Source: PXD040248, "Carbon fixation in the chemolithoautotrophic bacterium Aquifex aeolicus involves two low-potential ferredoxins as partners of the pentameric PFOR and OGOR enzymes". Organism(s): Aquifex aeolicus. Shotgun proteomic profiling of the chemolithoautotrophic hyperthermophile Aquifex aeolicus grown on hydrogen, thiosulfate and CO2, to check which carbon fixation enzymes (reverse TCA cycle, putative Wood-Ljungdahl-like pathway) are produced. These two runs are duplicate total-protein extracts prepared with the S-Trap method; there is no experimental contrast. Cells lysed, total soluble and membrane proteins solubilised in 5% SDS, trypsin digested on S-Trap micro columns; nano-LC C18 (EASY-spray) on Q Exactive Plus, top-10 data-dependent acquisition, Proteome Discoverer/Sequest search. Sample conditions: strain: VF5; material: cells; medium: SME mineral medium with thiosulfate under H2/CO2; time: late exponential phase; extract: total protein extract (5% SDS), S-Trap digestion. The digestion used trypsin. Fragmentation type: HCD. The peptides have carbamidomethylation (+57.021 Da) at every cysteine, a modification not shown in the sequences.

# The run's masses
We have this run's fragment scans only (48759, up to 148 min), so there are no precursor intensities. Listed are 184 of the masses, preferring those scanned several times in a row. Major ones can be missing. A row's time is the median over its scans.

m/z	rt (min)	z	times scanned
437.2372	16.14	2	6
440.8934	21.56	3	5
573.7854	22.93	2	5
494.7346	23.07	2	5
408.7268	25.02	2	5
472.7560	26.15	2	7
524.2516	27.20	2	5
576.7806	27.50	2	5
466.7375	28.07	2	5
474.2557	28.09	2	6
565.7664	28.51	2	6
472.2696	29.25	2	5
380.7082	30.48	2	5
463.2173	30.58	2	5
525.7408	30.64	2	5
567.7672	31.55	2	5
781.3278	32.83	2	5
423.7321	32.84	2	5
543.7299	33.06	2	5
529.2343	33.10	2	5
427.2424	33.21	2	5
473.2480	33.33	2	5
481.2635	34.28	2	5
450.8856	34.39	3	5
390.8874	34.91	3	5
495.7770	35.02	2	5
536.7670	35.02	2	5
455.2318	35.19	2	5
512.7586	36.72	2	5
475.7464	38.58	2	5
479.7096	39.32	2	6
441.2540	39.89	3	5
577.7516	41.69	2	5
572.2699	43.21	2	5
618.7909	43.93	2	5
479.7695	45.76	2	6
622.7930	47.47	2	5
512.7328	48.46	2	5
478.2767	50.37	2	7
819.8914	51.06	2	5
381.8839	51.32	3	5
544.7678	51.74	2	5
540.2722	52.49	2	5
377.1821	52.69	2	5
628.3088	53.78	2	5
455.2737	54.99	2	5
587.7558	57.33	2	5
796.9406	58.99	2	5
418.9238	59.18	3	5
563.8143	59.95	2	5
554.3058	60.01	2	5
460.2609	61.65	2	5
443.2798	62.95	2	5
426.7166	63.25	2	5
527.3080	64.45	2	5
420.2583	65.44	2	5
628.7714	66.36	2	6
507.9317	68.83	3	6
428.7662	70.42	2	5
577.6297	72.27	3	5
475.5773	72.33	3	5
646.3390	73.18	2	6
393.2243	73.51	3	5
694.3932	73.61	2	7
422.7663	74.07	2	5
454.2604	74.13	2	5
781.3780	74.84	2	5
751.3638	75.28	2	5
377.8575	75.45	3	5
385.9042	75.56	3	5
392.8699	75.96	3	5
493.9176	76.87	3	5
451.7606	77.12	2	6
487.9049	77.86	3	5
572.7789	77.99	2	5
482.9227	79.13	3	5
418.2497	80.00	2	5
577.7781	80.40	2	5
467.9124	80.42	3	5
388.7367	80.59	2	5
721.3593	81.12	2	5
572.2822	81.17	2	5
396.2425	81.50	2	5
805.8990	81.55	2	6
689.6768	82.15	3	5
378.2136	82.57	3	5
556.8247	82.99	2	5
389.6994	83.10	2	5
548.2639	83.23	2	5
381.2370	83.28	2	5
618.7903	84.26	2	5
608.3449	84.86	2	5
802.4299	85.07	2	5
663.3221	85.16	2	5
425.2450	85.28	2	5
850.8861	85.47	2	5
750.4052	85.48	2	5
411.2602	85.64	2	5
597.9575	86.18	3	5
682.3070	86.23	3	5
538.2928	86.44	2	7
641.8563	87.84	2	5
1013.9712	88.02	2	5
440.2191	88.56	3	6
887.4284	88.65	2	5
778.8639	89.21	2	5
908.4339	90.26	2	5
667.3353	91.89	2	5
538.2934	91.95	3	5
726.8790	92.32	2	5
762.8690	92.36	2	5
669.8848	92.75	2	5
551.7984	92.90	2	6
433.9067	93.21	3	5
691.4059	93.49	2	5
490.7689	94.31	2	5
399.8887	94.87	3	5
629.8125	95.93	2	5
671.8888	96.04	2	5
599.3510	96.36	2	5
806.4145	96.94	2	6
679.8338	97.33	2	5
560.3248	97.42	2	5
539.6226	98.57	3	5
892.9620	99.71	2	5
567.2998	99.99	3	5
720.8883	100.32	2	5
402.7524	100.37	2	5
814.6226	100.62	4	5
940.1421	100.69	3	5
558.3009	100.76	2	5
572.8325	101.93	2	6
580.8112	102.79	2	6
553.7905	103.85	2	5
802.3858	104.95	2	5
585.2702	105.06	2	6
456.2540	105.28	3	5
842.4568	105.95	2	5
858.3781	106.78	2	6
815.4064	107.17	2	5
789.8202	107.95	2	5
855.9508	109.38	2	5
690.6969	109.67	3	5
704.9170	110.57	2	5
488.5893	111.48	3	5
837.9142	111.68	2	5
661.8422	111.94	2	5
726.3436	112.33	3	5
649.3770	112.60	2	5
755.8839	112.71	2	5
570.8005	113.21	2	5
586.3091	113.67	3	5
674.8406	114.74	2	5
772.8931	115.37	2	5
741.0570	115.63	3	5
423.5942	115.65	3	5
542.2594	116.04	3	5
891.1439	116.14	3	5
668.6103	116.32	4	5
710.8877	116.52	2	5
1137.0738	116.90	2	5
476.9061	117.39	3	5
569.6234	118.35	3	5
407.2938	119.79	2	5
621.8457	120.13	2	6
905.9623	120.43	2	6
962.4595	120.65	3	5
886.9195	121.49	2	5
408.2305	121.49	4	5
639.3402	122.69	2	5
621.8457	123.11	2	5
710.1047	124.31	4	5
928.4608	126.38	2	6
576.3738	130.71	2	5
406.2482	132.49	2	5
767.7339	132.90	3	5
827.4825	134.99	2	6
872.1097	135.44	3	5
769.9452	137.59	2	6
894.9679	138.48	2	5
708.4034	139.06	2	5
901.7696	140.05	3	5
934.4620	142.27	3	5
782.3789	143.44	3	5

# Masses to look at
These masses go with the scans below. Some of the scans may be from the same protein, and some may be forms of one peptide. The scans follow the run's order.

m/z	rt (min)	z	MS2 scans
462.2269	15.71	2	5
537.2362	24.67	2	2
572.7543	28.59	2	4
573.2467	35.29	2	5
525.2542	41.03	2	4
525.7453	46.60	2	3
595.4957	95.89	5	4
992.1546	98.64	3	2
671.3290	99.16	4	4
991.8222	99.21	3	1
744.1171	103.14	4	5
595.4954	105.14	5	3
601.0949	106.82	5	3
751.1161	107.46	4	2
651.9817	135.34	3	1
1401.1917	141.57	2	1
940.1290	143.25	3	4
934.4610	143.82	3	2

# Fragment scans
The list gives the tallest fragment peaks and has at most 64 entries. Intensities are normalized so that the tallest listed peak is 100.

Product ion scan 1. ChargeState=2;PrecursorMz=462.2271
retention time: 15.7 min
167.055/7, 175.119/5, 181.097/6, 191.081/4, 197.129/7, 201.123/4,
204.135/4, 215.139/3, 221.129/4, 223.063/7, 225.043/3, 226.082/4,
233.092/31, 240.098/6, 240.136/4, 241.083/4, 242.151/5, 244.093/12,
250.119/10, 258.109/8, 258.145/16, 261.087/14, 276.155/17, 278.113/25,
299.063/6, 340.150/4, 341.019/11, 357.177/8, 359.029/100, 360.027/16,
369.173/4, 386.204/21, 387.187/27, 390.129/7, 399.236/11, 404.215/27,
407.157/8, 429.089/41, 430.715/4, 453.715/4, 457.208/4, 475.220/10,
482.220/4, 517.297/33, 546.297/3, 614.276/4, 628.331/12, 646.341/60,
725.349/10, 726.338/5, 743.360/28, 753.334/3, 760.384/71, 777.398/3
Proposed peptide: YNEIQEK, probability 99%
From: Superoxide dismutase [Fe] (sodB, O67470)
Peaks accounted for:
y2 276.155
y3 404.215
y4 517.297
y5 646.341
y6 760.384
b2 278.113
b3 407.157
y2-H2O 258.145
y3-H2O 386.204
y3-NH3 387.187
y5-H2O 628.331
y6-NH3 743.360
b2-NH3 261.087
b3-NH3 390.129
a2 250.119
p-NH3++ 453.715
internal NE-H2O 226.082
internal QE-H2O 240.098
internal IQ 242.151
internal NE 244.093
internal QE 258.109
internal NEI 357.177

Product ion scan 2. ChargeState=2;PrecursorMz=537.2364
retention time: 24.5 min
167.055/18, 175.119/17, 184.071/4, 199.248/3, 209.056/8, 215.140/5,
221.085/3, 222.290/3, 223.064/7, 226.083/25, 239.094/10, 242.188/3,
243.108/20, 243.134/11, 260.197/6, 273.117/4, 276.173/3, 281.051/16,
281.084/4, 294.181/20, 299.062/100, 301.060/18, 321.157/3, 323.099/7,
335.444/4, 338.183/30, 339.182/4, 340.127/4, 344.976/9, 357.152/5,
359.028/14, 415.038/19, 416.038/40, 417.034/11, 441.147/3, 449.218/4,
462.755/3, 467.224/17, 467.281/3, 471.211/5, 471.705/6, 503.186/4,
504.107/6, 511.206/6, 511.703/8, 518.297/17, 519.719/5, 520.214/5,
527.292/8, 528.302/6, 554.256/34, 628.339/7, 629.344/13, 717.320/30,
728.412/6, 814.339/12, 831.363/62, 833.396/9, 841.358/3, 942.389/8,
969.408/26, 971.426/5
Proposed peptide: NQNYSEYR, probability 99%
From: Superoxide dismutase [Fe] (sodB, O67470)
Peaks accounted for:
y1 175.119
y2 338.183
y3 467.224
y4 554.256
y5 717.320
y6 831.363
b2 243.108
b3 357.152
b4 520.214
y2-NH3 321.157
y3-H2O 449.218
y6-NH3 814.339
y7-NH3 942.389
y7-H2O++ 471.211
y7-NH3++ 471.705
b2-NH3 226.083
b3-NH3 340.127
b4-NH3 503.186

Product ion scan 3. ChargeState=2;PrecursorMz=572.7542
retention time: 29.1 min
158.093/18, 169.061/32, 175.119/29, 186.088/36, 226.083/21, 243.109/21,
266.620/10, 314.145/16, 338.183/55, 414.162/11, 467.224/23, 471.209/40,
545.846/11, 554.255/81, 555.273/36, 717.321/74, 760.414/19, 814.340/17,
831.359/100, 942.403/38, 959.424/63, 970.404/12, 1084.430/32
Relative to scan 2, the neutral mass is about 71.04 Da heavier. Shared peaks include that scan's y1, y2, y3, y4, y5 and y6. Shifted by that mass: that scan's b2 to 314.145 (b3 here).
Proposed peptide: ANQNYSEYR, probability 99%
From: Superoxide dismutase [Fe] (sodB, O67470)
Peaks accounted for:
y1 175.119
y2 338.183
y3 467.224
y4 554.255
y5 717.321
y6 831.359
y7 959.424
b2 186.088
b3 314.145
b8 970.404
y6-NH3 814.340
y7-NH3 942.403
y7-H2O++ 471.209
b2-NH3 169.061
a2 158.093
internal NQ 243.109

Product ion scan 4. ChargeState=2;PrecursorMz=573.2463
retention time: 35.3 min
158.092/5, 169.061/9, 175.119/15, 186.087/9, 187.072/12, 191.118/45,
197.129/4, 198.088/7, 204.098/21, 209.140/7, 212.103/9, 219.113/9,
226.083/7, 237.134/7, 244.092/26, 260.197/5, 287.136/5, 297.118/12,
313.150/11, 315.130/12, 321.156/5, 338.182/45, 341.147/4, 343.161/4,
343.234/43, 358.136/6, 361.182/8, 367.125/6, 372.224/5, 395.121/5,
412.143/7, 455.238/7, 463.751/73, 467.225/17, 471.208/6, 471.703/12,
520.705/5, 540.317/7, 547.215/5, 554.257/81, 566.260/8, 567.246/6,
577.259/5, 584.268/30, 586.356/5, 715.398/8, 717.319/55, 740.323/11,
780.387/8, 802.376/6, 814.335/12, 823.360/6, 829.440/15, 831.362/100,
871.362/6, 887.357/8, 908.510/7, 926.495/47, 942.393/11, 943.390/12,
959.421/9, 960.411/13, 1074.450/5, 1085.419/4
Against scan 3, this peptide measures about 0.98 Da heavier. Recurring here: scan 3's y1, y2, y3, y4, y5, y6 and y7. Moved by the same mass: scan 3's b2 to 187.072, b3 to 315.130.
Proposed peptide: AN(deam)QNYSEYR, probability 70% / ANQ(deam)NYSEYR, probability 30%
Too few site-determining ions to place the modification firmly.
From: Superoxide dismutase [Fe] (sodB, O67470)
Peaks accounted for, taking the likeliest candidate:
y1 175.119
y2 338.182
y3 467.225
y4 554.257
y5 717.319
y6 831.362
y7 959.421
y8 1074.450
b2 187.072
b3 315.130
y1-NH3 158.092
y2-NH3 321.156
y6-NH3 814.335
y7-NH3 942.393
y7-H2O++ 471.208
y7-NH3++ 471.703
b2-H2O 169.061
b3-H2O 297.118
b4-NH3 412.143
a3 287.136
internal N(deam)Q 244.092
internal N(deam)QN 358.136
y7-NH3 M+1 943.390

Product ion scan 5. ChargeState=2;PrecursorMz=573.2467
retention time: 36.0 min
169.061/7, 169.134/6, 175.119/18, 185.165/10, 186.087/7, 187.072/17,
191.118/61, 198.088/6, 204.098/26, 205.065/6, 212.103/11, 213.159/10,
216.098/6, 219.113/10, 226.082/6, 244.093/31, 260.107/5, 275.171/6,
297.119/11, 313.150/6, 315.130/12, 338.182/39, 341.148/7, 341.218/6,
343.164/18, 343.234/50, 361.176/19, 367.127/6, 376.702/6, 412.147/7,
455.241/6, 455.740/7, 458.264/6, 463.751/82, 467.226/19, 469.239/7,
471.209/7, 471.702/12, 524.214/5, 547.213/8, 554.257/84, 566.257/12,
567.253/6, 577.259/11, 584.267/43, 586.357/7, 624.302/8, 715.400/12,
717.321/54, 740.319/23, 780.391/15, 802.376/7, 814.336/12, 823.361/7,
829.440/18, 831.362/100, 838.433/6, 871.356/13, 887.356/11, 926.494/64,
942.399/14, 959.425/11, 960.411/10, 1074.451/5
Compared with scan 3, the neutral mass is about 0.99 Da heavier. The peaks in common include scan 3's y1, y2, y3, y4, y5, y6 and y7. Moved by the same mass: scan 3's b2 to 187.072, b3 to 315.130.
Proposed peptide: AN(deam)QNYSEYR, probability 95%
From: Superoxide dismutase [Fe] (sodB, O67470)
Peaks accounted for:
y1 175.119
y2 338.182
y3 467.226
y4 554.257
y5 717.321
y6 831.362
y7 959.425
y8 1074.451
b2 187.072
b3 315.130
y6-NH3 814.336
y7-NH3 942.399
y7-H2O++ 471.209
y7-NH3++ 471.702
b2-H2O 169.061
b3-H2O 297.119
b4-NH3 412.147

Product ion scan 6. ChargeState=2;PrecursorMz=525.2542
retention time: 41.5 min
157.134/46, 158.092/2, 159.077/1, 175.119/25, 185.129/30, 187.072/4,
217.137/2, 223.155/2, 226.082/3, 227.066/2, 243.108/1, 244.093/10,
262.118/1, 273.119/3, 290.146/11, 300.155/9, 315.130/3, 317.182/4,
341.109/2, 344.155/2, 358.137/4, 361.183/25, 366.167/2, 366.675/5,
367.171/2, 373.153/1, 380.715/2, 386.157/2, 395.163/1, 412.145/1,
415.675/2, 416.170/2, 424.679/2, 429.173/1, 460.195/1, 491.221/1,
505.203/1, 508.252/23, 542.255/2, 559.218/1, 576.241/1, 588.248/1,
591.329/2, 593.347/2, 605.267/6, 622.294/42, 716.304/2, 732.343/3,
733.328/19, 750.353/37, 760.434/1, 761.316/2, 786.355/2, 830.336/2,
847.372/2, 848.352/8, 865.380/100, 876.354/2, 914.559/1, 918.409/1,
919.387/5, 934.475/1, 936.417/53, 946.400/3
Proposed peptide: LADQNFADR, probability 99%
From: Superoxide dismutase [Fe] (sodB, O67470)
Peaks accounted for:
y1 175.119
y2 290.146
y3 361.183
y4 508.252
y5 622.294
y6 750.353
y7 865.380
y8 936.417
b2 185.129
b3 300.155
b5 542.255
y1-NH3 158.092
y2-NH3 273.119
y3-NH3 344.155
y4-NH3 491.221
y5-NH3 605.267
y6-H2O 732.343
y6-NH3 733.328
y6-H2O++ 366.675
y7-H2O 847.372
y7-NH3 848.352
y7-NH3++ 424.679
y8-H2O 918.409
y8-NH3 919.387
y8-NH3++ 460.195
a2 157.134
internal AD-CO 159.077
internal AD 187.072
internal QN 243.108
internal DQ 244.093
internal NF 262.118
internal ADQ 315.130
internal DQN 358.137
internal ADQN 429.173
internal DQNF 505.203

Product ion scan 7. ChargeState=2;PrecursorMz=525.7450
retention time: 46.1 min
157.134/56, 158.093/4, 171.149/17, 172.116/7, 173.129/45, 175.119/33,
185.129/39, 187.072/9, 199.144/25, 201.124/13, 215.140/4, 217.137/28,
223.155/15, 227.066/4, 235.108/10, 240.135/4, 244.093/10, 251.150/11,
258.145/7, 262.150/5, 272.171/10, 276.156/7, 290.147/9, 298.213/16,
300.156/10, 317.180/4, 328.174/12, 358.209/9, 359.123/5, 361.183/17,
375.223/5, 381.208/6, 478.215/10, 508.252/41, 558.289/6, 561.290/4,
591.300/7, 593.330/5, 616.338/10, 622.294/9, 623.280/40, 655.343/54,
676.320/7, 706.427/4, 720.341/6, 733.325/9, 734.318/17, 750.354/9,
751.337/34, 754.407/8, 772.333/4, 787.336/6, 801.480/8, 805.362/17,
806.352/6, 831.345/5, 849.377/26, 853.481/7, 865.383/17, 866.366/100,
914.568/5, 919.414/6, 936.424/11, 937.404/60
Compared with scan 6, the neutral mass is about 0.98 Da heavier. Recurring here: that scan's b2, b3, y1, y2, y3 and y4. Shifted by that mass: scan 6's y5 to 623.280, y6 to 751.337, y7 to 866.366, y8 to 937.404.
Proposed peptide: LADQN(deam)FADR, probability 98%
From: Superoxide dismutase [Fe] (sodB, O67470)
Peaks accounted for:
y1 175.119
y2 290.147
y3 361.183
y4 508.252
y5 623.280
y6 751.337
y7 866.366
y8 937.404
b2 185.129
b3 300.156
y1-NH3 158.093
y6-H2O 733.325
y6-NH3 734.318
a2 157.134
internal AD 187.072
internal DQ 244.093
internal DQN(deam) 359.123

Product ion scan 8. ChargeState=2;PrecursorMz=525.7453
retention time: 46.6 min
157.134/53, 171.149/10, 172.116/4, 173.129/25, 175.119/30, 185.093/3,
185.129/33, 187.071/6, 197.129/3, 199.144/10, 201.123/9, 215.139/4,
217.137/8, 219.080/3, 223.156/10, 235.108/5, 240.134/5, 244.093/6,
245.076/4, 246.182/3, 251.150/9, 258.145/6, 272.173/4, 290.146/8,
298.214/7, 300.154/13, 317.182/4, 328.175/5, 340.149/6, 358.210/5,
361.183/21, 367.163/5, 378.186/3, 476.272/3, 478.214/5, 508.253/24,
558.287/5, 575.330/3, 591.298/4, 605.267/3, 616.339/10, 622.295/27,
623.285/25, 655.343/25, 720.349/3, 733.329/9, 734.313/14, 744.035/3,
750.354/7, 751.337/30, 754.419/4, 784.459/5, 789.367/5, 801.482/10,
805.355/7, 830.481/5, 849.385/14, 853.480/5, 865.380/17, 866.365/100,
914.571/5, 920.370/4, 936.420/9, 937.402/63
The same precursor as scan 7 and at about the same time. A modification may sit on another residue here, which would move the fragments between the two sites. The peaks in common include that scan's b3, y1, y2, y3, y4, y6, y7 and y8.
Proposed peptide: LADQ(deam)NFADR, probability 50% / LADQN(deam)FADR, probability 45%
Too few site-determining ions to place the modification firmly.
From: Superoxide dismutase [Fe] (sodB, O67470)
Peaks accounted for, taking the likeliest candidate:
y1 175.119
y2 290.146
y3 361.183
y4 508.253
y5 622.295
y6 751.337
y7 866.365
y8 937.402
b2 185.129
b3 300.154
y5-NH3 605.267
y6-H2O 733.329
y6-NH3 734.313
y6-H2O++ 367.163
y8-NH3 920.370
a2 157.134
internal AD 187.071
internal Q(deam)N 244.093
internal DQ(deam) 245.076

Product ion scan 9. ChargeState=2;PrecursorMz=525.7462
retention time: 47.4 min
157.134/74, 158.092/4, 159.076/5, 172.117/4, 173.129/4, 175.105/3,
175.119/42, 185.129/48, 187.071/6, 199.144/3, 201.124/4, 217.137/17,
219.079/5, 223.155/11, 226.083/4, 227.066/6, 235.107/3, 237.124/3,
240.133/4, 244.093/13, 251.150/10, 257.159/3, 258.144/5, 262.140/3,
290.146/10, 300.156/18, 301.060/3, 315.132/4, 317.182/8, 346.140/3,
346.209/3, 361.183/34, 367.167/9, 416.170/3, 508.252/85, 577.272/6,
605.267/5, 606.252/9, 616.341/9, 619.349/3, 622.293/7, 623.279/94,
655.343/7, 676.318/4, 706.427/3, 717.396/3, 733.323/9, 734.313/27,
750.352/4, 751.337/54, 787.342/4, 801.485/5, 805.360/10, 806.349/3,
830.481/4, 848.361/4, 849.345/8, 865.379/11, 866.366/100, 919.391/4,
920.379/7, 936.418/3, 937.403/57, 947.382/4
Same precursor as scan 7. Recurring here: scan 7's y1, y2, y3, y4, y5, y6, y7 and y8.
Proposed peptide: LADQN(deam)FADR, probability 99%
From: Superoxide dismutase [Fe] (sodB, O67470)
Peaks accounted for:
y1 175.119
y2 290.146
y3 361.183
y4 508.252
y5 623.279
y6 751.337
y7 866.366
y8 937.403
b2 185.129
b3 300.156
y1-NH3 158.092
y5-H2O 605.267
y5-NH3 606.252
y6-H2O 733.323
y6-NH3 734.313
y6-H2O++ 367.167
y7-H2O 848.361
y7-NH3 849.345
y8-H2O 919.391
y8-NH3 920.379
a2 157.134
internal AD-CO 159.076
internal AD 187.071
internal DQ 244.093
internal ADQ 315.132

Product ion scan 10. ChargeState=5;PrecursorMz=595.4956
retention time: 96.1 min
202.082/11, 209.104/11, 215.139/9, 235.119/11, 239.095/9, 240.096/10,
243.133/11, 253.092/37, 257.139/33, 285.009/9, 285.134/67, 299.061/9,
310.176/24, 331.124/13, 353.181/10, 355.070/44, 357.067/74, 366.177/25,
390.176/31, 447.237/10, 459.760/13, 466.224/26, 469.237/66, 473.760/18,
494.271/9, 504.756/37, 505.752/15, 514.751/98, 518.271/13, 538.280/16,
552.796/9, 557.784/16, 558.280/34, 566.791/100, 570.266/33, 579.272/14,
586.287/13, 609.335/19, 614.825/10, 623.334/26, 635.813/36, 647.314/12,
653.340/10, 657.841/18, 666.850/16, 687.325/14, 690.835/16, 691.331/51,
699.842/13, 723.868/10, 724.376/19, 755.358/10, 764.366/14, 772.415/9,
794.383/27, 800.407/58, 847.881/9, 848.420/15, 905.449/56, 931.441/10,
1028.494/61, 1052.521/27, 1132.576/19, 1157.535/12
Proposed peptide: DHLKPQNLEGISNEQIEPHFEAHYK, probability 99%
From: Superoxide dismutase [Fe] (sodB, O67470)
Peaks accounted for:
y2 310.176
y3 447.237
y4 518.271
y5 647.314
y6 794.383
y7 931.441
y7++ 466.224
y8 1028.494
y8++ 514.751
y9 1157.535
y9++ 579.272
y10++ 635.813
y11++ 699.842
y12++ 764.366
b2 253.092
b3 366.177
b4 494.271
b8++ 473.760
b9++ 538.280
b10 1132.576
b10++ 566.791
b11++ 623.334
b12++ 666.850
b13++ 723.868
y9-H2O++ 570.266
y11-H2O++ 690.835
y11-NH3++ 691.331
y12-H2O++ 755.358
b10-H2O++ 557.784
b10-NH3++ 558.280
b11-NH3++ 614.825
b12-H2O++ 657.841
internal SN 202.082
internal AH 209.104
internal LE-CO 215.139
internal PH 235.119
internal LE 243.133
internal HF-CO 257.139
internal HF 285.134
internal SNE 331.124

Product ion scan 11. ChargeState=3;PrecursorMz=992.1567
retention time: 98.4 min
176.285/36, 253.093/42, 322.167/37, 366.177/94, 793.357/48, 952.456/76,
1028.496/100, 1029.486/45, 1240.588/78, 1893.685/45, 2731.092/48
Proposed peptide: DHLKPQNLEGISNEQIEPHFEAHYK via the M+1 peak, probability 60% / something unlisted, probability 40%
From: Superoxide dismutase [Fe] (sodB, O67470), if the peptide is right
Peaks accounted for:
y8 1028.496
y21++ 1240.588
b2 253.093
b3 366.177

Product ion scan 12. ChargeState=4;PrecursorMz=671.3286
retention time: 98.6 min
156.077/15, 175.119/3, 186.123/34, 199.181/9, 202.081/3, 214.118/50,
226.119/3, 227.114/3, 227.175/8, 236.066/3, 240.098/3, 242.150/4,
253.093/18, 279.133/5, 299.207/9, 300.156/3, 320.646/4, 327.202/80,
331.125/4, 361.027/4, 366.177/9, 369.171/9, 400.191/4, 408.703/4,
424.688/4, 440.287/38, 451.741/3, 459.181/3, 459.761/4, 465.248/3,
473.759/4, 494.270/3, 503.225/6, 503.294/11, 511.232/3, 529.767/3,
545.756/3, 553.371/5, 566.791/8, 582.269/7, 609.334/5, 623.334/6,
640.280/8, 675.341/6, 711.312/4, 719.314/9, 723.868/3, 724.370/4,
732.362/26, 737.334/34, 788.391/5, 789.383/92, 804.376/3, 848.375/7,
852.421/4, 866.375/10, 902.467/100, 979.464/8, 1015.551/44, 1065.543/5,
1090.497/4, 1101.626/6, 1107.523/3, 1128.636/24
Compared with scan 10, the neutral mass is about 291.16 Da lighter. Recurring here: that scan's b2, b3, b4, b8++, b10++, b11++ and b13++. Shifted by that mass, divided by the ion's charge: that scan's y3 to 156.077 (y1 here), y4 to 227.114 (y2 here), y6 to 503.225 (y4 here), y7 to 640.280 (y5 here), y7++ to 320.646 (y5++ here).
Proposed peptide: DHLKPQNLEGISNEQIEPHFEAH, probability 99%
From: Superoxide dismutase [Fe] (sodB, O67470)
Peaks accounted for:
y1 156.077
y2 227.114
y4 503.225
y5 640.280
y5++ 320.646
y6 737.334
y6++ 369.171
y7 866.375
y8 979.464
y9 1107.523
y14++ 804.376
b2 253.093
b3 366.177
b4 494.270
b8++ 473.759
b10++ 566.791
b11++ 623.334
b13++ 723.868
b14++ 788.391
b15++ 852.421
y7-H2O 848.375
y7-H2O++ 424.688
y9-NH3 1090.497
y9-NH3++ 545.756
b7-NH3++ 408.703
b8-NH3++ 465.248
b9-NH3++ 529.767
internal LEG 300.156
internal SNE 331.125
internal SNEQ 459.181
internal EPHF 511.232
internal PHFEA 582.269
b13++ M+1 724.370

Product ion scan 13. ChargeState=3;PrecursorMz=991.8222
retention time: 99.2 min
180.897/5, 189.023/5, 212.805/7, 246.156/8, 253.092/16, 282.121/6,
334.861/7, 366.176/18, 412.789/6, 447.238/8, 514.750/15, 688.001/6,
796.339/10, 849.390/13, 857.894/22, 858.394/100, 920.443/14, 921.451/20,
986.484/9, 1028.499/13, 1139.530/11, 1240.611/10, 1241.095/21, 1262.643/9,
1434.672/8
Same neutral mass as scan 10, in a different charge state, but 3 min later. The peaks in common include that scan's b2, b3, y3, y8 and y8++.
Proposed peptide: DHLKPQNLEGISNEQIEPHFEAHYK, probability 90%
From: Superoxide dismutase [Fe] (sodB, O67470)
Peaks accounted for:
y3 447.238
y8 1028.499
y8++ 514.750
y15++ 921.451
y21++ 1240.611
b2 253.092
b3 366.176
y9-H2O 1139.530

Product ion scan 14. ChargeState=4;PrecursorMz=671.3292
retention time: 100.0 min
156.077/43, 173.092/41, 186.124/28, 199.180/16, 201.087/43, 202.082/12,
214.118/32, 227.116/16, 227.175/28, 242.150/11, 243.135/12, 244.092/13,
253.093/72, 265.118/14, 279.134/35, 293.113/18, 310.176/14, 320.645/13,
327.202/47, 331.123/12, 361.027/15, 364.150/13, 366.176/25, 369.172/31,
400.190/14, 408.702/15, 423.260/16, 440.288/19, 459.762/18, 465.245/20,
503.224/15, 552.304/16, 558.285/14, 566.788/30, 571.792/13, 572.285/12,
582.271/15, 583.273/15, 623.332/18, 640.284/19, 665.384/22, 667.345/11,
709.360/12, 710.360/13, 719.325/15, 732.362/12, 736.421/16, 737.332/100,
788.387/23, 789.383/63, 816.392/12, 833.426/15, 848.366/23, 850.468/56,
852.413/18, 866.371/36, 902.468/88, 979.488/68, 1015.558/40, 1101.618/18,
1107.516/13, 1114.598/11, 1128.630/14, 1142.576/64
The same precursor as scan 12. Shared peaks include scan 12's y2, y4, y5, y5++, y6, y6++, y7 and y9.
Proposed peptide: DHLKPQNLEGISNEQIEPHFEAH, probability 99%
From: Superoxide dismutase [Fe] (sodB, O67470)
Peaks accounted for:
y1 156.077
y2 227.116
y4 503.224
y5 640.284
y5++ 320.645
y6 737.332
y6++ 369.172
y7 866.371
y9 1107.516
y12++ 719.325
b2 253.093
b3 366.176
b7 833.426
b10++ 566.788
b11++ 623.332
b14++ 788.387
b15++ 852.413
y7-H2O 848.366
b7-NH3 816.392
b7-NH3++ 408.702
b8-NH3++ 465.245
internal SNE 331.123

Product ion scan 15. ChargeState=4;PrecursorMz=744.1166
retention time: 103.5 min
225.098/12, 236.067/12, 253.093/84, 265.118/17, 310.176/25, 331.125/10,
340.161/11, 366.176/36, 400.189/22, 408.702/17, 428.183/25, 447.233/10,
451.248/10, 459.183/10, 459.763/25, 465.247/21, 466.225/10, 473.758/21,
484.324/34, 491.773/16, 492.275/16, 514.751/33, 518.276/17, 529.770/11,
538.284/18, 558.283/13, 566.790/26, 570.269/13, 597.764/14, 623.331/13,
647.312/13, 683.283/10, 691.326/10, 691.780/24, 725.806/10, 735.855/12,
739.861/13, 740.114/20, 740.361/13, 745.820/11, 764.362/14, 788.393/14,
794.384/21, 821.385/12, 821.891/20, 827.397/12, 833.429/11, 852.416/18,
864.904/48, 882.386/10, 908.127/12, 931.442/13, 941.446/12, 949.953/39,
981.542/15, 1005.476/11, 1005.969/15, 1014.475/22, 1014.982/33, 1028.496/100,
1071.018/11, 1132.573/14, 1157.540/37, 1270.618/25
The same neutral mass as scan 10, in a different charge state, but 7 min later. Shared peaks include that scan's y5, y6, y7, y7++, y8, y8++, y9 and y12++.
Proposed peptide: DHLKPQNLEGISNEQIEPHFEAHYK, probability 99%
From: Superoxide dismutase [Fe] (sodB, O67470)
Peaks accounted for:
y2 310.176
y3 447.233
y4 518.276
y5 647.312
y6 794.384
y7 931.442
y7++ 466.225
y8 1028.496
y8++ 514.751
y9 1157.540
y10 1270.618
y12++ 764.362
y13++ 821.385
y14++ 864.904
y16++ 949.953
y17++ 1014.475
y18++ 1071.018
y21+++ 827.397
b2 253.093
b3 366.176
b7 833.429
b8++ 473.758
b9++ 538.284
b10 1132.573
b10++ 566.790
b11++ 623.331
b14++ 788.393
b15++ 852.416
y9-H2O++ 570.269
y11-NH3++ 691.326
y16-NH3++ 941.446
y17-H2O++ 1005.476
y17-NH3++ 1005.969
b7-NH3++ 408.702
b8-NH3++ 465.247
b9-NH3++ 529.770
b10-NH3++ 558.283
a2 225.098
p-NH3++++ 739.861
internal SNE 331.125
internal PQN 340.161
internal SNEQ 459.183
p-NH3++++ M+1 740.114
p-NH3++++ M+2 740.361
y13++ M+1 821.891
y17++ M+1 1014.982

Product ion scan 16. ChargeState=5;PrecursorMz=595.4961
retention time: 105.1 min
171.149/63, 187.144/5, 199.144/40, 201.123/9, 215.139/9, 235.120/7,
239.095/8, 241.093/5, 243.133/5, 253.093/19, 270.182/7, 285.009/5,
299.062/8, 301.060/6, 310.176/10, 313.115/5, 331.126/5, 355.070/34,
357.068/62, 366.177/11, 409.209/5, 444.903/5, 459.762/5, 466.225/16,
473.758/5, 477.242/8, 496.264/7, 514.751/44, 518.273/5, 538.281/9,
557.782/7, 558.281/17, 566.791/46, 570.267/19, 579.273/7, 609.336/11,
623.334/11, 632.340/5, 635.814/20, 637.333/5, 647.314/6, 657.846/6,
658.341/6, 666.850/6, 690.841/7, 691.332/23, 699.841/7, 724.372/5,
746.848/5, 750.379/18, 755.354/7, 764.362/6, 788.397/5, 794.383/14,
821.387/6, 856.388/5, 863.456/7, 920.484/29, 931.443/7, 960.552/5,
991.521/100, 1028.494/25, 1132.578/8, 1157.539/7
The same neutral mass as scan 13, at another charge, but 6 min later. Recurring here: scan 13's b2, b3, y8 and y8++.
Proposed peptide: DHLKPQNLEGISNEQIEPHFEAHYK, probability 99%
From: Superoxide dismutase [Fe] (sodB, O67470)
Peaks accounted for:
y2 310.176
y4 518.273
y5 647.314
y6 794.383
y7 931.443
y7++ 466.225
y8 1028.494
y8++ 514.751
y9 1157.539
y9++ 579.273
y10++ 635.814
y11++ 699.841
y12++ 764.362
y13++ 821.387
b2 253.093
b3 366.177
b8++ 473.758
b9++ 538.281
b10 1132.578
b10++ 566.791
b11++ 623.334
b12++ 666.850
b12+++ 444.903
b14++ 788.397
y9-H2O++ 570.267
y11-H2O++ 690.841
y11-NH3++ 691.332
y12-H2O++ 755.354
y14-NH3++ 856.388
b4-NH3 477.242
b10-H2O++ 557.782
b10-NH3++ 558.281
b12-H2O++ 657.846
b12-NH3++ 658.341
internal IS 201.123
internal LE-CO 215.139
internal PH 235.120
internal LE 243.133
internal SNE-H2O 313.115
internal SNE 331.126

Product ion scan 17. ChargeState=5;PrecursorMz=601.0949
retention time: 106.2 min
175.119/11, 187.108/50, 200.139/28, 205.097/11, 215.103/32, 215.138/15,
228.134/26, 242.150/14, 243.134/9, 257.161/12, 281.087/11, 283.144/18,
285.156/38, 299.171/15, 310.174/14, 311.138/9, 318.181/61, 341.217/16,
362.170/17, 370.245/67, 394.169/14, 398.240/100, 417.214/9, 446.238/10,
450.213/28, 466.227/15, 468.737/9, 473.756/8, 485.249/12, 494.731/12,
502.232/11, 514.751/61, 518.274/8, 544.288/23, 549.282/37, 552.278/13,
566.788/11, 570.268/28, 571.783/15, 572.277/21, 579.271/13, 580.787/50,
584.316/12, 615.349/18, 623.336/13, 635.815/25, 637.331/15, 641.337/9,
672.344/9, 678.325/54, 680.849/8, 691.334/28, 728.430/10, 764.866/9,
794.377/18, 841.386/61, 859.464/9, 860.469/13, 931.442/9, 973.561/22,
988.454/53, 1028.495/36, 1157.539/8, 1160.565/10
Relative to scan 13, the neutral mass is about 27.99 Da heavier. Recurring here: scan 13's y8 and y8++. Moved by the same mass: that scan's b2 to 281.087, b3 to 394.169.
Proposed peptide: (fo)-DHLKPQNLEGISNEQIEPHFEAHYK, probability 85% / something unlisted, probability 15%
From: Superoxide dismutase [Fe] (sodB, O67470)
Peaks accounted for:
y2 310.174
y4 518.274
y6 794.377
y7 931.442
y7++ 466.227
y8 1028.495
y8++ 514.751
y9 1157.539
y9++ 579.271
y10++ 635.815
b2 281.087
b3 394.169
b9++ 552.278
b10 1160.565
b10++ 580.787
b11++ 637.331
b12++ 680.849
y9-H2O++ 570.268
y11-NH3++ 691.334
b10-H2O++ 571.783
b10-NH3++ 572.277

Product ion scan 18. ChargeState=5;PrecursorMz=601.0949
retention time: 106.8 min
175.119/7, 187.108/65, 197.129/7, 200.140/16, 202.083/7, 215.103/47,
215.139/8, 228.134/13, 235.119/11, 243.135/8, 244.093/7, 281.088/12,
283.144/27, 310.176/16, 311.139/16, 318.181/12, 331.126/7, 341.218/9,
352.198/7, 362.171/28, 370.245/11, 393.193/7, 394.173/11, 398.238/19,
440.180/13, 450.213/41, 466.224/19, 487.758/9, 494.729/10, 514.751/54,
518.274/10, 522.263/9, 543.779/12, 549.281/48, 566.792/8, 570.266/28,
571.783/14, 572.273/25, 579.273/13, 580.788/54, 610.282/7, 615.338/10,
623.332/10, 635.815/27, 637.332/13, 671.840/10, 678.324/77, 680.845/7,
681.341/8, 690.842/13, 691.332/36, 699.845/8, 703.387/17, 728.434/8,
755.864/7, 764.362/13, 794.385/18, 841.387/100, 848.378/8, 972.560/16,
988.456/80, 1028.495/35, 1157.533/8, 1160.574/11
Same precursor as scan 17. The peaks in common include scan 17's y4, y6, y7++, y8, y8++, y9, y9++ and y10++.
Proposed peptide: (fo)-DHLKPQNLEGISNEQIEPHFEAHYK, probability 85% / something unlisted, probability 15%
From: Superoxide dismutase [Fe] (sodB, O67470)
Peaks accounted for:
y2 310.176
y4 518.274
y6 794.385
y7++ 466.224
y8 1028.495
y8++ 514.751
y9 1157.533
y9++ 579.273
y10++ 635.815
y11++ 699.845
y12++ 764.362
b2 281.088
b3 394.173
b4 522.263
b8++ 487.758
b10 1160.574
b10++ 580.788
b11++ 637.332
b12++ 680.845
y9-H2O++ 570.266
y11-H2O++ 690.842
y11-NH3++ 691.332
b10-H2O++ 571.783
b10-NH3++ 572.273
b12-H2O++ 671.840
internal SNE 331.126
b12++ M+1 681.341

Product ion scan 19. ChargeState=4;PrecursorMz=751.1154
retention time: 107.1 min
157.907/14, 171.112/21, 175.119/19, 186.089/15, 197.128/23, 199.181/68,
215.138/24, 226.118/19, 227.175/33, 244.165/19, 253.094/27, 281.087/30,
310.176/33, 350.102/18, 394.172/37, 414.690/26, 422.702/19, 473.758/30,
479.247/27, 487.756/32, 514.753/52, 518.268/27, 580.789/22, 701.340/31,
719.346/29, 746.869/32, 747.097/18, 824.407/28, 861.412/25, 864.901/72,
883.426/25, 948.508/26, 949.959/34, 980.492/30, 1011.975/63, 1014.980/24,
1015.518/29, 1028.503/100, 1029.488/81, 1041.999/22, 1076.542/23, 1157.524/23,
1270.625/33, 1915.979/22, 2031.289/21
Same neutral mass as scan 17, at another charge. The peaks in common include scan 17's b2, b3, b10++, y2, y4, y8, y8++ and y9.
Proposed peptide: (fo)-DHLKPQNLEGISNEQIEPHFEAHYK, probability 85% / something unlisted, probability 15%
From: Superoxide dismutase [Fe] (sodB, O67470)
Peaks accounted for:
y2 310.176
y4 518.268
y8 1028.503
y8++ 514.753
y9 1157.524
y10 1270.625
y14++ 864.901
y16++ 949.959
b2 281.087
b3 394.172
b7 861.412
b8++ 487.756
b10++ 580.789
b7-NH3++ 422.702
b8-NH3++ 479.247
a2 253.094
p-NH3++++ 746.869
internal GI 171.112
internal PQ 226.118

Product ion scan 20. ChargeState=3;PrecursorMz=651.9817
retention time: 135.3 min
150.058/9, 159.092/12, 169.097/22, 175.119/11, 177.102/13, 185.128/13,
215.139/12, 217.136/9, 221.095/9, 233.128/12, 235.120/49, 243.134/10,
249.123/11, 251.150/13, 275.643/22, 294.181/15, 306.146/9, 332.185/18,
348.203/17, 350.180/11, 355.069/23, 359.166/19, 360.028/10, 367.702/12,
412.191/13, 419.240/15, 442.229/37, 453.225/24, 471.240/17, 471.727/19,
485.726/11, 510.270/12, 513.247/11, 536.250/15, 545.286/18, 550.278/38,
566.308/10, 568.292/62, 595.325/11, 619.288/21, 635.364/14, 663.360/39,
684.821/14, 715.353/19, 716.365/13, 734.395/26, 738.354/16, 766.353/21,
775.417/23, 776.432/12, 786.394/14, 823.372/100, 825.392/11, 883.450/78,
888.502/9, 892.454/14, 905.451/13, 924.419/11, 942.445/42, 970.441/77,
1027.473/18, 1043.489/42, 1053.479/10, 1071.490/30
Proposed peptide: YNEIQEKLADQNFADR, probability 60% / something unlisted, probability 40%
From: Superoxide dismutase [Fe] (sodB, O67470), if the peptide is right
Peaks accounted for:
y1 175.119
b7 905.451
b7++ 453.225
b9++ 545.286

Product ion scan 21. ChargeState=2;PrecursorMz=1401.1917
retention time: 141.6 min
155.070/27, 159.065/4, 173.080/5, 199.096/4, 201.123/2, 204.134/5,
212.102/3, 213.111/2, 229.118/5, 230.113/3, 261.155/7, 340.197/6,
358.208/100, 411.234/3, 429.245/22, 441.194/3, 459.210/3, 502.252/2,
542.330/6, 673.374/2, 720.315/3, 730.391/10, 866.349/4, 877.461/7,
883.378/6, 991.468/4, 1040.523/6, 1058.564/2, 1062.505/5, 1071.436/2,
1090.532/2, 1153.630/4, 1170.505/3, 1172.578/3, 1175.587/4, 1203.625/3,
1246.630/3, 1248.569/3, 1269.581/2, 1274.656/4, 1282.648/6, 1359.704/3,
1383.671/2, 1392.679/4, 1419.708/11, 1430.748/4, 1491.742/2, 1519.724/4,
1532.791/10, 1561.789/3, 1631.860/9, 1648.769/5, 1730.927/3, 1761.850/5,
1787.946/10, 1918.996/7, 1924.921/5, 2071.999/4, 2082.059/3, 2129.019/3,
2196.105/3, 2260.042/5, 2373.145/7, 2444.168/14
Proposed peptide: VEETFNYMGVVLHELYFGMLAPGGK, probability 99%
From: Superoxide dismutase [Fe] (sodB, O67470)
Peaks accounted for:
y2 204.134
y3 261.155
y4 358.208
y5 429.245
y6 542.330
y7 673.374
y8 730.391
y9 877.461
y10 1040.523
y12 1282.648
y13 1419.708
y14 1532.791
y15 1631.860
y16 1730.927
y17 1787.946
y18 1918.996
y19 2082.059
y20 2196.105
b2 229.118
b4 459.210
b6 720.315
b7 883.378
b9 1071.436
b10 1170.505
b11 1269.581
b13 1519.724
b14 1648.769
b15 1761.850
b16 1924.921
b17 2071.999
b18 2129.019
b19 2260.042
b20 2373.145
b21 2444.168
y4-H2O 340.197
b4-H2O 441.194
b7-NH3 866.349
a2 201.123
p-NH3++ 1392.679
internal PGG 212.102

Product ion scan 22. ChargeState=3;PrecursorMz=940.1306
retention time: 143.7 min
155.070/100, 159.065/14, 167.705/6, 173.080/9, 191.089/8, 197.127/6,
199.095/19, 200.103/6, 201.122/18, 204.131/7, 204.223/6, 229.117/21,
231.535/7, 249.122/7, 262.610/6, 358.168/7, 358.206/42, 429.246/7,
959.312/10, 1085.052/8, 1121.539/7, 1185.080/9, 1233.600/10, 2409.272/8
Proposed peptide: VEETFNYMGVVLHELYFGM(ox)LAPGGK via the M+1 peak, probability 35% / VEETFNYM(ox)GVVLHELYFGMLAPGGK via the M+1 peak, probability 25% / something unlisted, probability 40%
Too few site-determining ions to place the modification firmly.
From: Superoxide dismutase [Fe] (sodB, O67470), if the peptide is right
Peaks accounted for, taking the likeliest candidate:
y2 204.131
y4 358.206
y5 429.246
b2 229.117
b3 358.168
a2 201.122

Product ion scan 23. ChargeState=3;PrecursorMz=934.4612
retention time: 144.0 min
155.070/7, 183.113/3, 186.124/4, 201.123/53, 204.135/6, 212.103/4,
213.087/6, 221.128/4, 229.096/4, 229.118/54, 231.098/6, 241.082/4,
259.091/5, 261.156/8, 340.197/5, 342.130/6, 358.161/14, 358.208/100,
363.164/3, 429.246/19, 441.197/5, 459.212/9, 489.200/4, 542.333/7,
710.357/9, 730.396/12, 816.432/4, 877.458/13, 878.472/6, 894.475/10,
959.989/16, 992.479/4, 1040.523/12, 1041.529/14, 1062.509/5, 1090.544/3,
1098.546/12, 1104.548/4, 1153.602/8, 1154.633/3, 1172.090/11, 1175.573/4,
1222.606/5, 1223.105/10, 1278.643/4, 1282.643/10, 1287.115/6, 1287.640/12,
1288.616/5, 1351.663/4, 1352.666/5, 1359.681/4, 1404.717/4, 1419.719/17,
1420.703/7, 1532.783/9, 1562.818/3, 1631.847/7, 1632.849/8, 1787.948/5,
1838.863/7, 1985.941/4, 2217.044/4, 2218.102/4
The same neutral mass as scan 21, in a different charge state, but 2 min later. Recurring here: scan 21's y8, y9, y10, y12, y13, y14, y15 and y17.
Proposed peptide: VEETFNYMGVVLHELYFGMLAPGGK, probability 99%
From: Superoxide dismutase [Fe] (sodB, O67470)
Peaks accounted for:
y2 204.135
y3 261.156
y4 358.208
y5 429.246
y6 542.333
y8 730.396
y9 877.458
y10 1040.523
y11 1153.602
y12 1282.643
y13 1419.719
y13++ 710.357
y14 1532.783
y15 1631.847
y15++ 816.432
y17 1787.948
y17++ 894.475
y18++ 959.989
y19++ 1041.529
y20++ 1098.546
y21++ 1172.090
y23++ 1287.115
y24++ 1351.663
b2 229.118
b3 358.161
b4 459.212
b21++ 1222.606
y2-H2O 186.124
y4-H2O 340.197
y23-NH3++ 1278.643
b4-H2O 441.197
a2 201.123
internal PGG 212.103
internal ET-H2O 213.087
internal ET 231.098
internal EE-H2O 241.082
internal EE 259.091
internal TFN 363.164
b21++ M+1 1223.105
y15 M+1 1632.849

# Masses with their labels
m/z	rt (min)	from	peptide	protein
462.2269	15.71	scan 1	YNEIQEK	sodB
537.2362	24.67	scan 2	NQNYSEYR	sodB
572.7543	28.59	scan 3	ANQNYSEYR	sodB
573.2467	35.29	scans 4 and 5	AN(deam)QNYSEYR	sodB
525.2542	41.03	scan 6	LADQNFADR	sodB
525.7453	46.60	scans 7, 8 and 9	LADQN(deam)FADR	sodB
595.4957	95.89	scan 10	DHLKPQNLEGISNEQIEPHFEAHYK	sodB
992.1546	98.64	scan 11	DHLKPQNLEGISNEQIEPHFEAHYK via the M+1 peak (uncertain)	sodB, if the peptide is right
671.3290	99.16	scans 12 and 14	DHLKPQNLEGISNEQIEPHFEAH	sodB
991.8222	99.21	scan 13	DHLKPQNLEGISNEQIEPHFEAHYK	sodB
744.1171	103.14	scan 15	DHLKPQNLEGISNEQIEPHFEAHYK	sodB
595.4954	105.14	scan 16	DHLKPQNLEGISNEQIEPHFEAHYK	sodB
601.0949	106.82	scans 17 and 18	(fo)-DHLKPQNLEGISNEQIEPHFEAHYK	sodB
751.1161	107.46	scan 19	(fo)-DHLKPQNLEGISNEQIEPHFEAHYK	sodB
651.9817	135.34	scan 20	YNEIQEKLADQNFADR (uncertain)	sodB, if the peptide is right
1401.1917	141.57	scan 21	VEETFNYMGVVLHELYFGMLAPGGK	sodB
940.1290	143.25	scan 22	VEETFNYMGVVLHELYFGM(ox)LAPGGK via the M+1 peak (only a guess)	sodB, if the peptide is right
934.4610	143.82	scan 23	VEETFNYMGVVLHELYFGMLAPGGK	sodB

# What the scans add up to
- Scans 1, 2, 3, 4, 5, 6, 7, 8, 9, 10, 12, 13, 14, 15, 16, 17, 18, 19, 21 and 23: 7 peptides of Superoxide dismutase [Fe] (sodB, O67470). These scans cover residues 10-34, 40-55, 58-66 and 70-94 of its 213 residues. Scans 11, 20 and 22 may belong here too.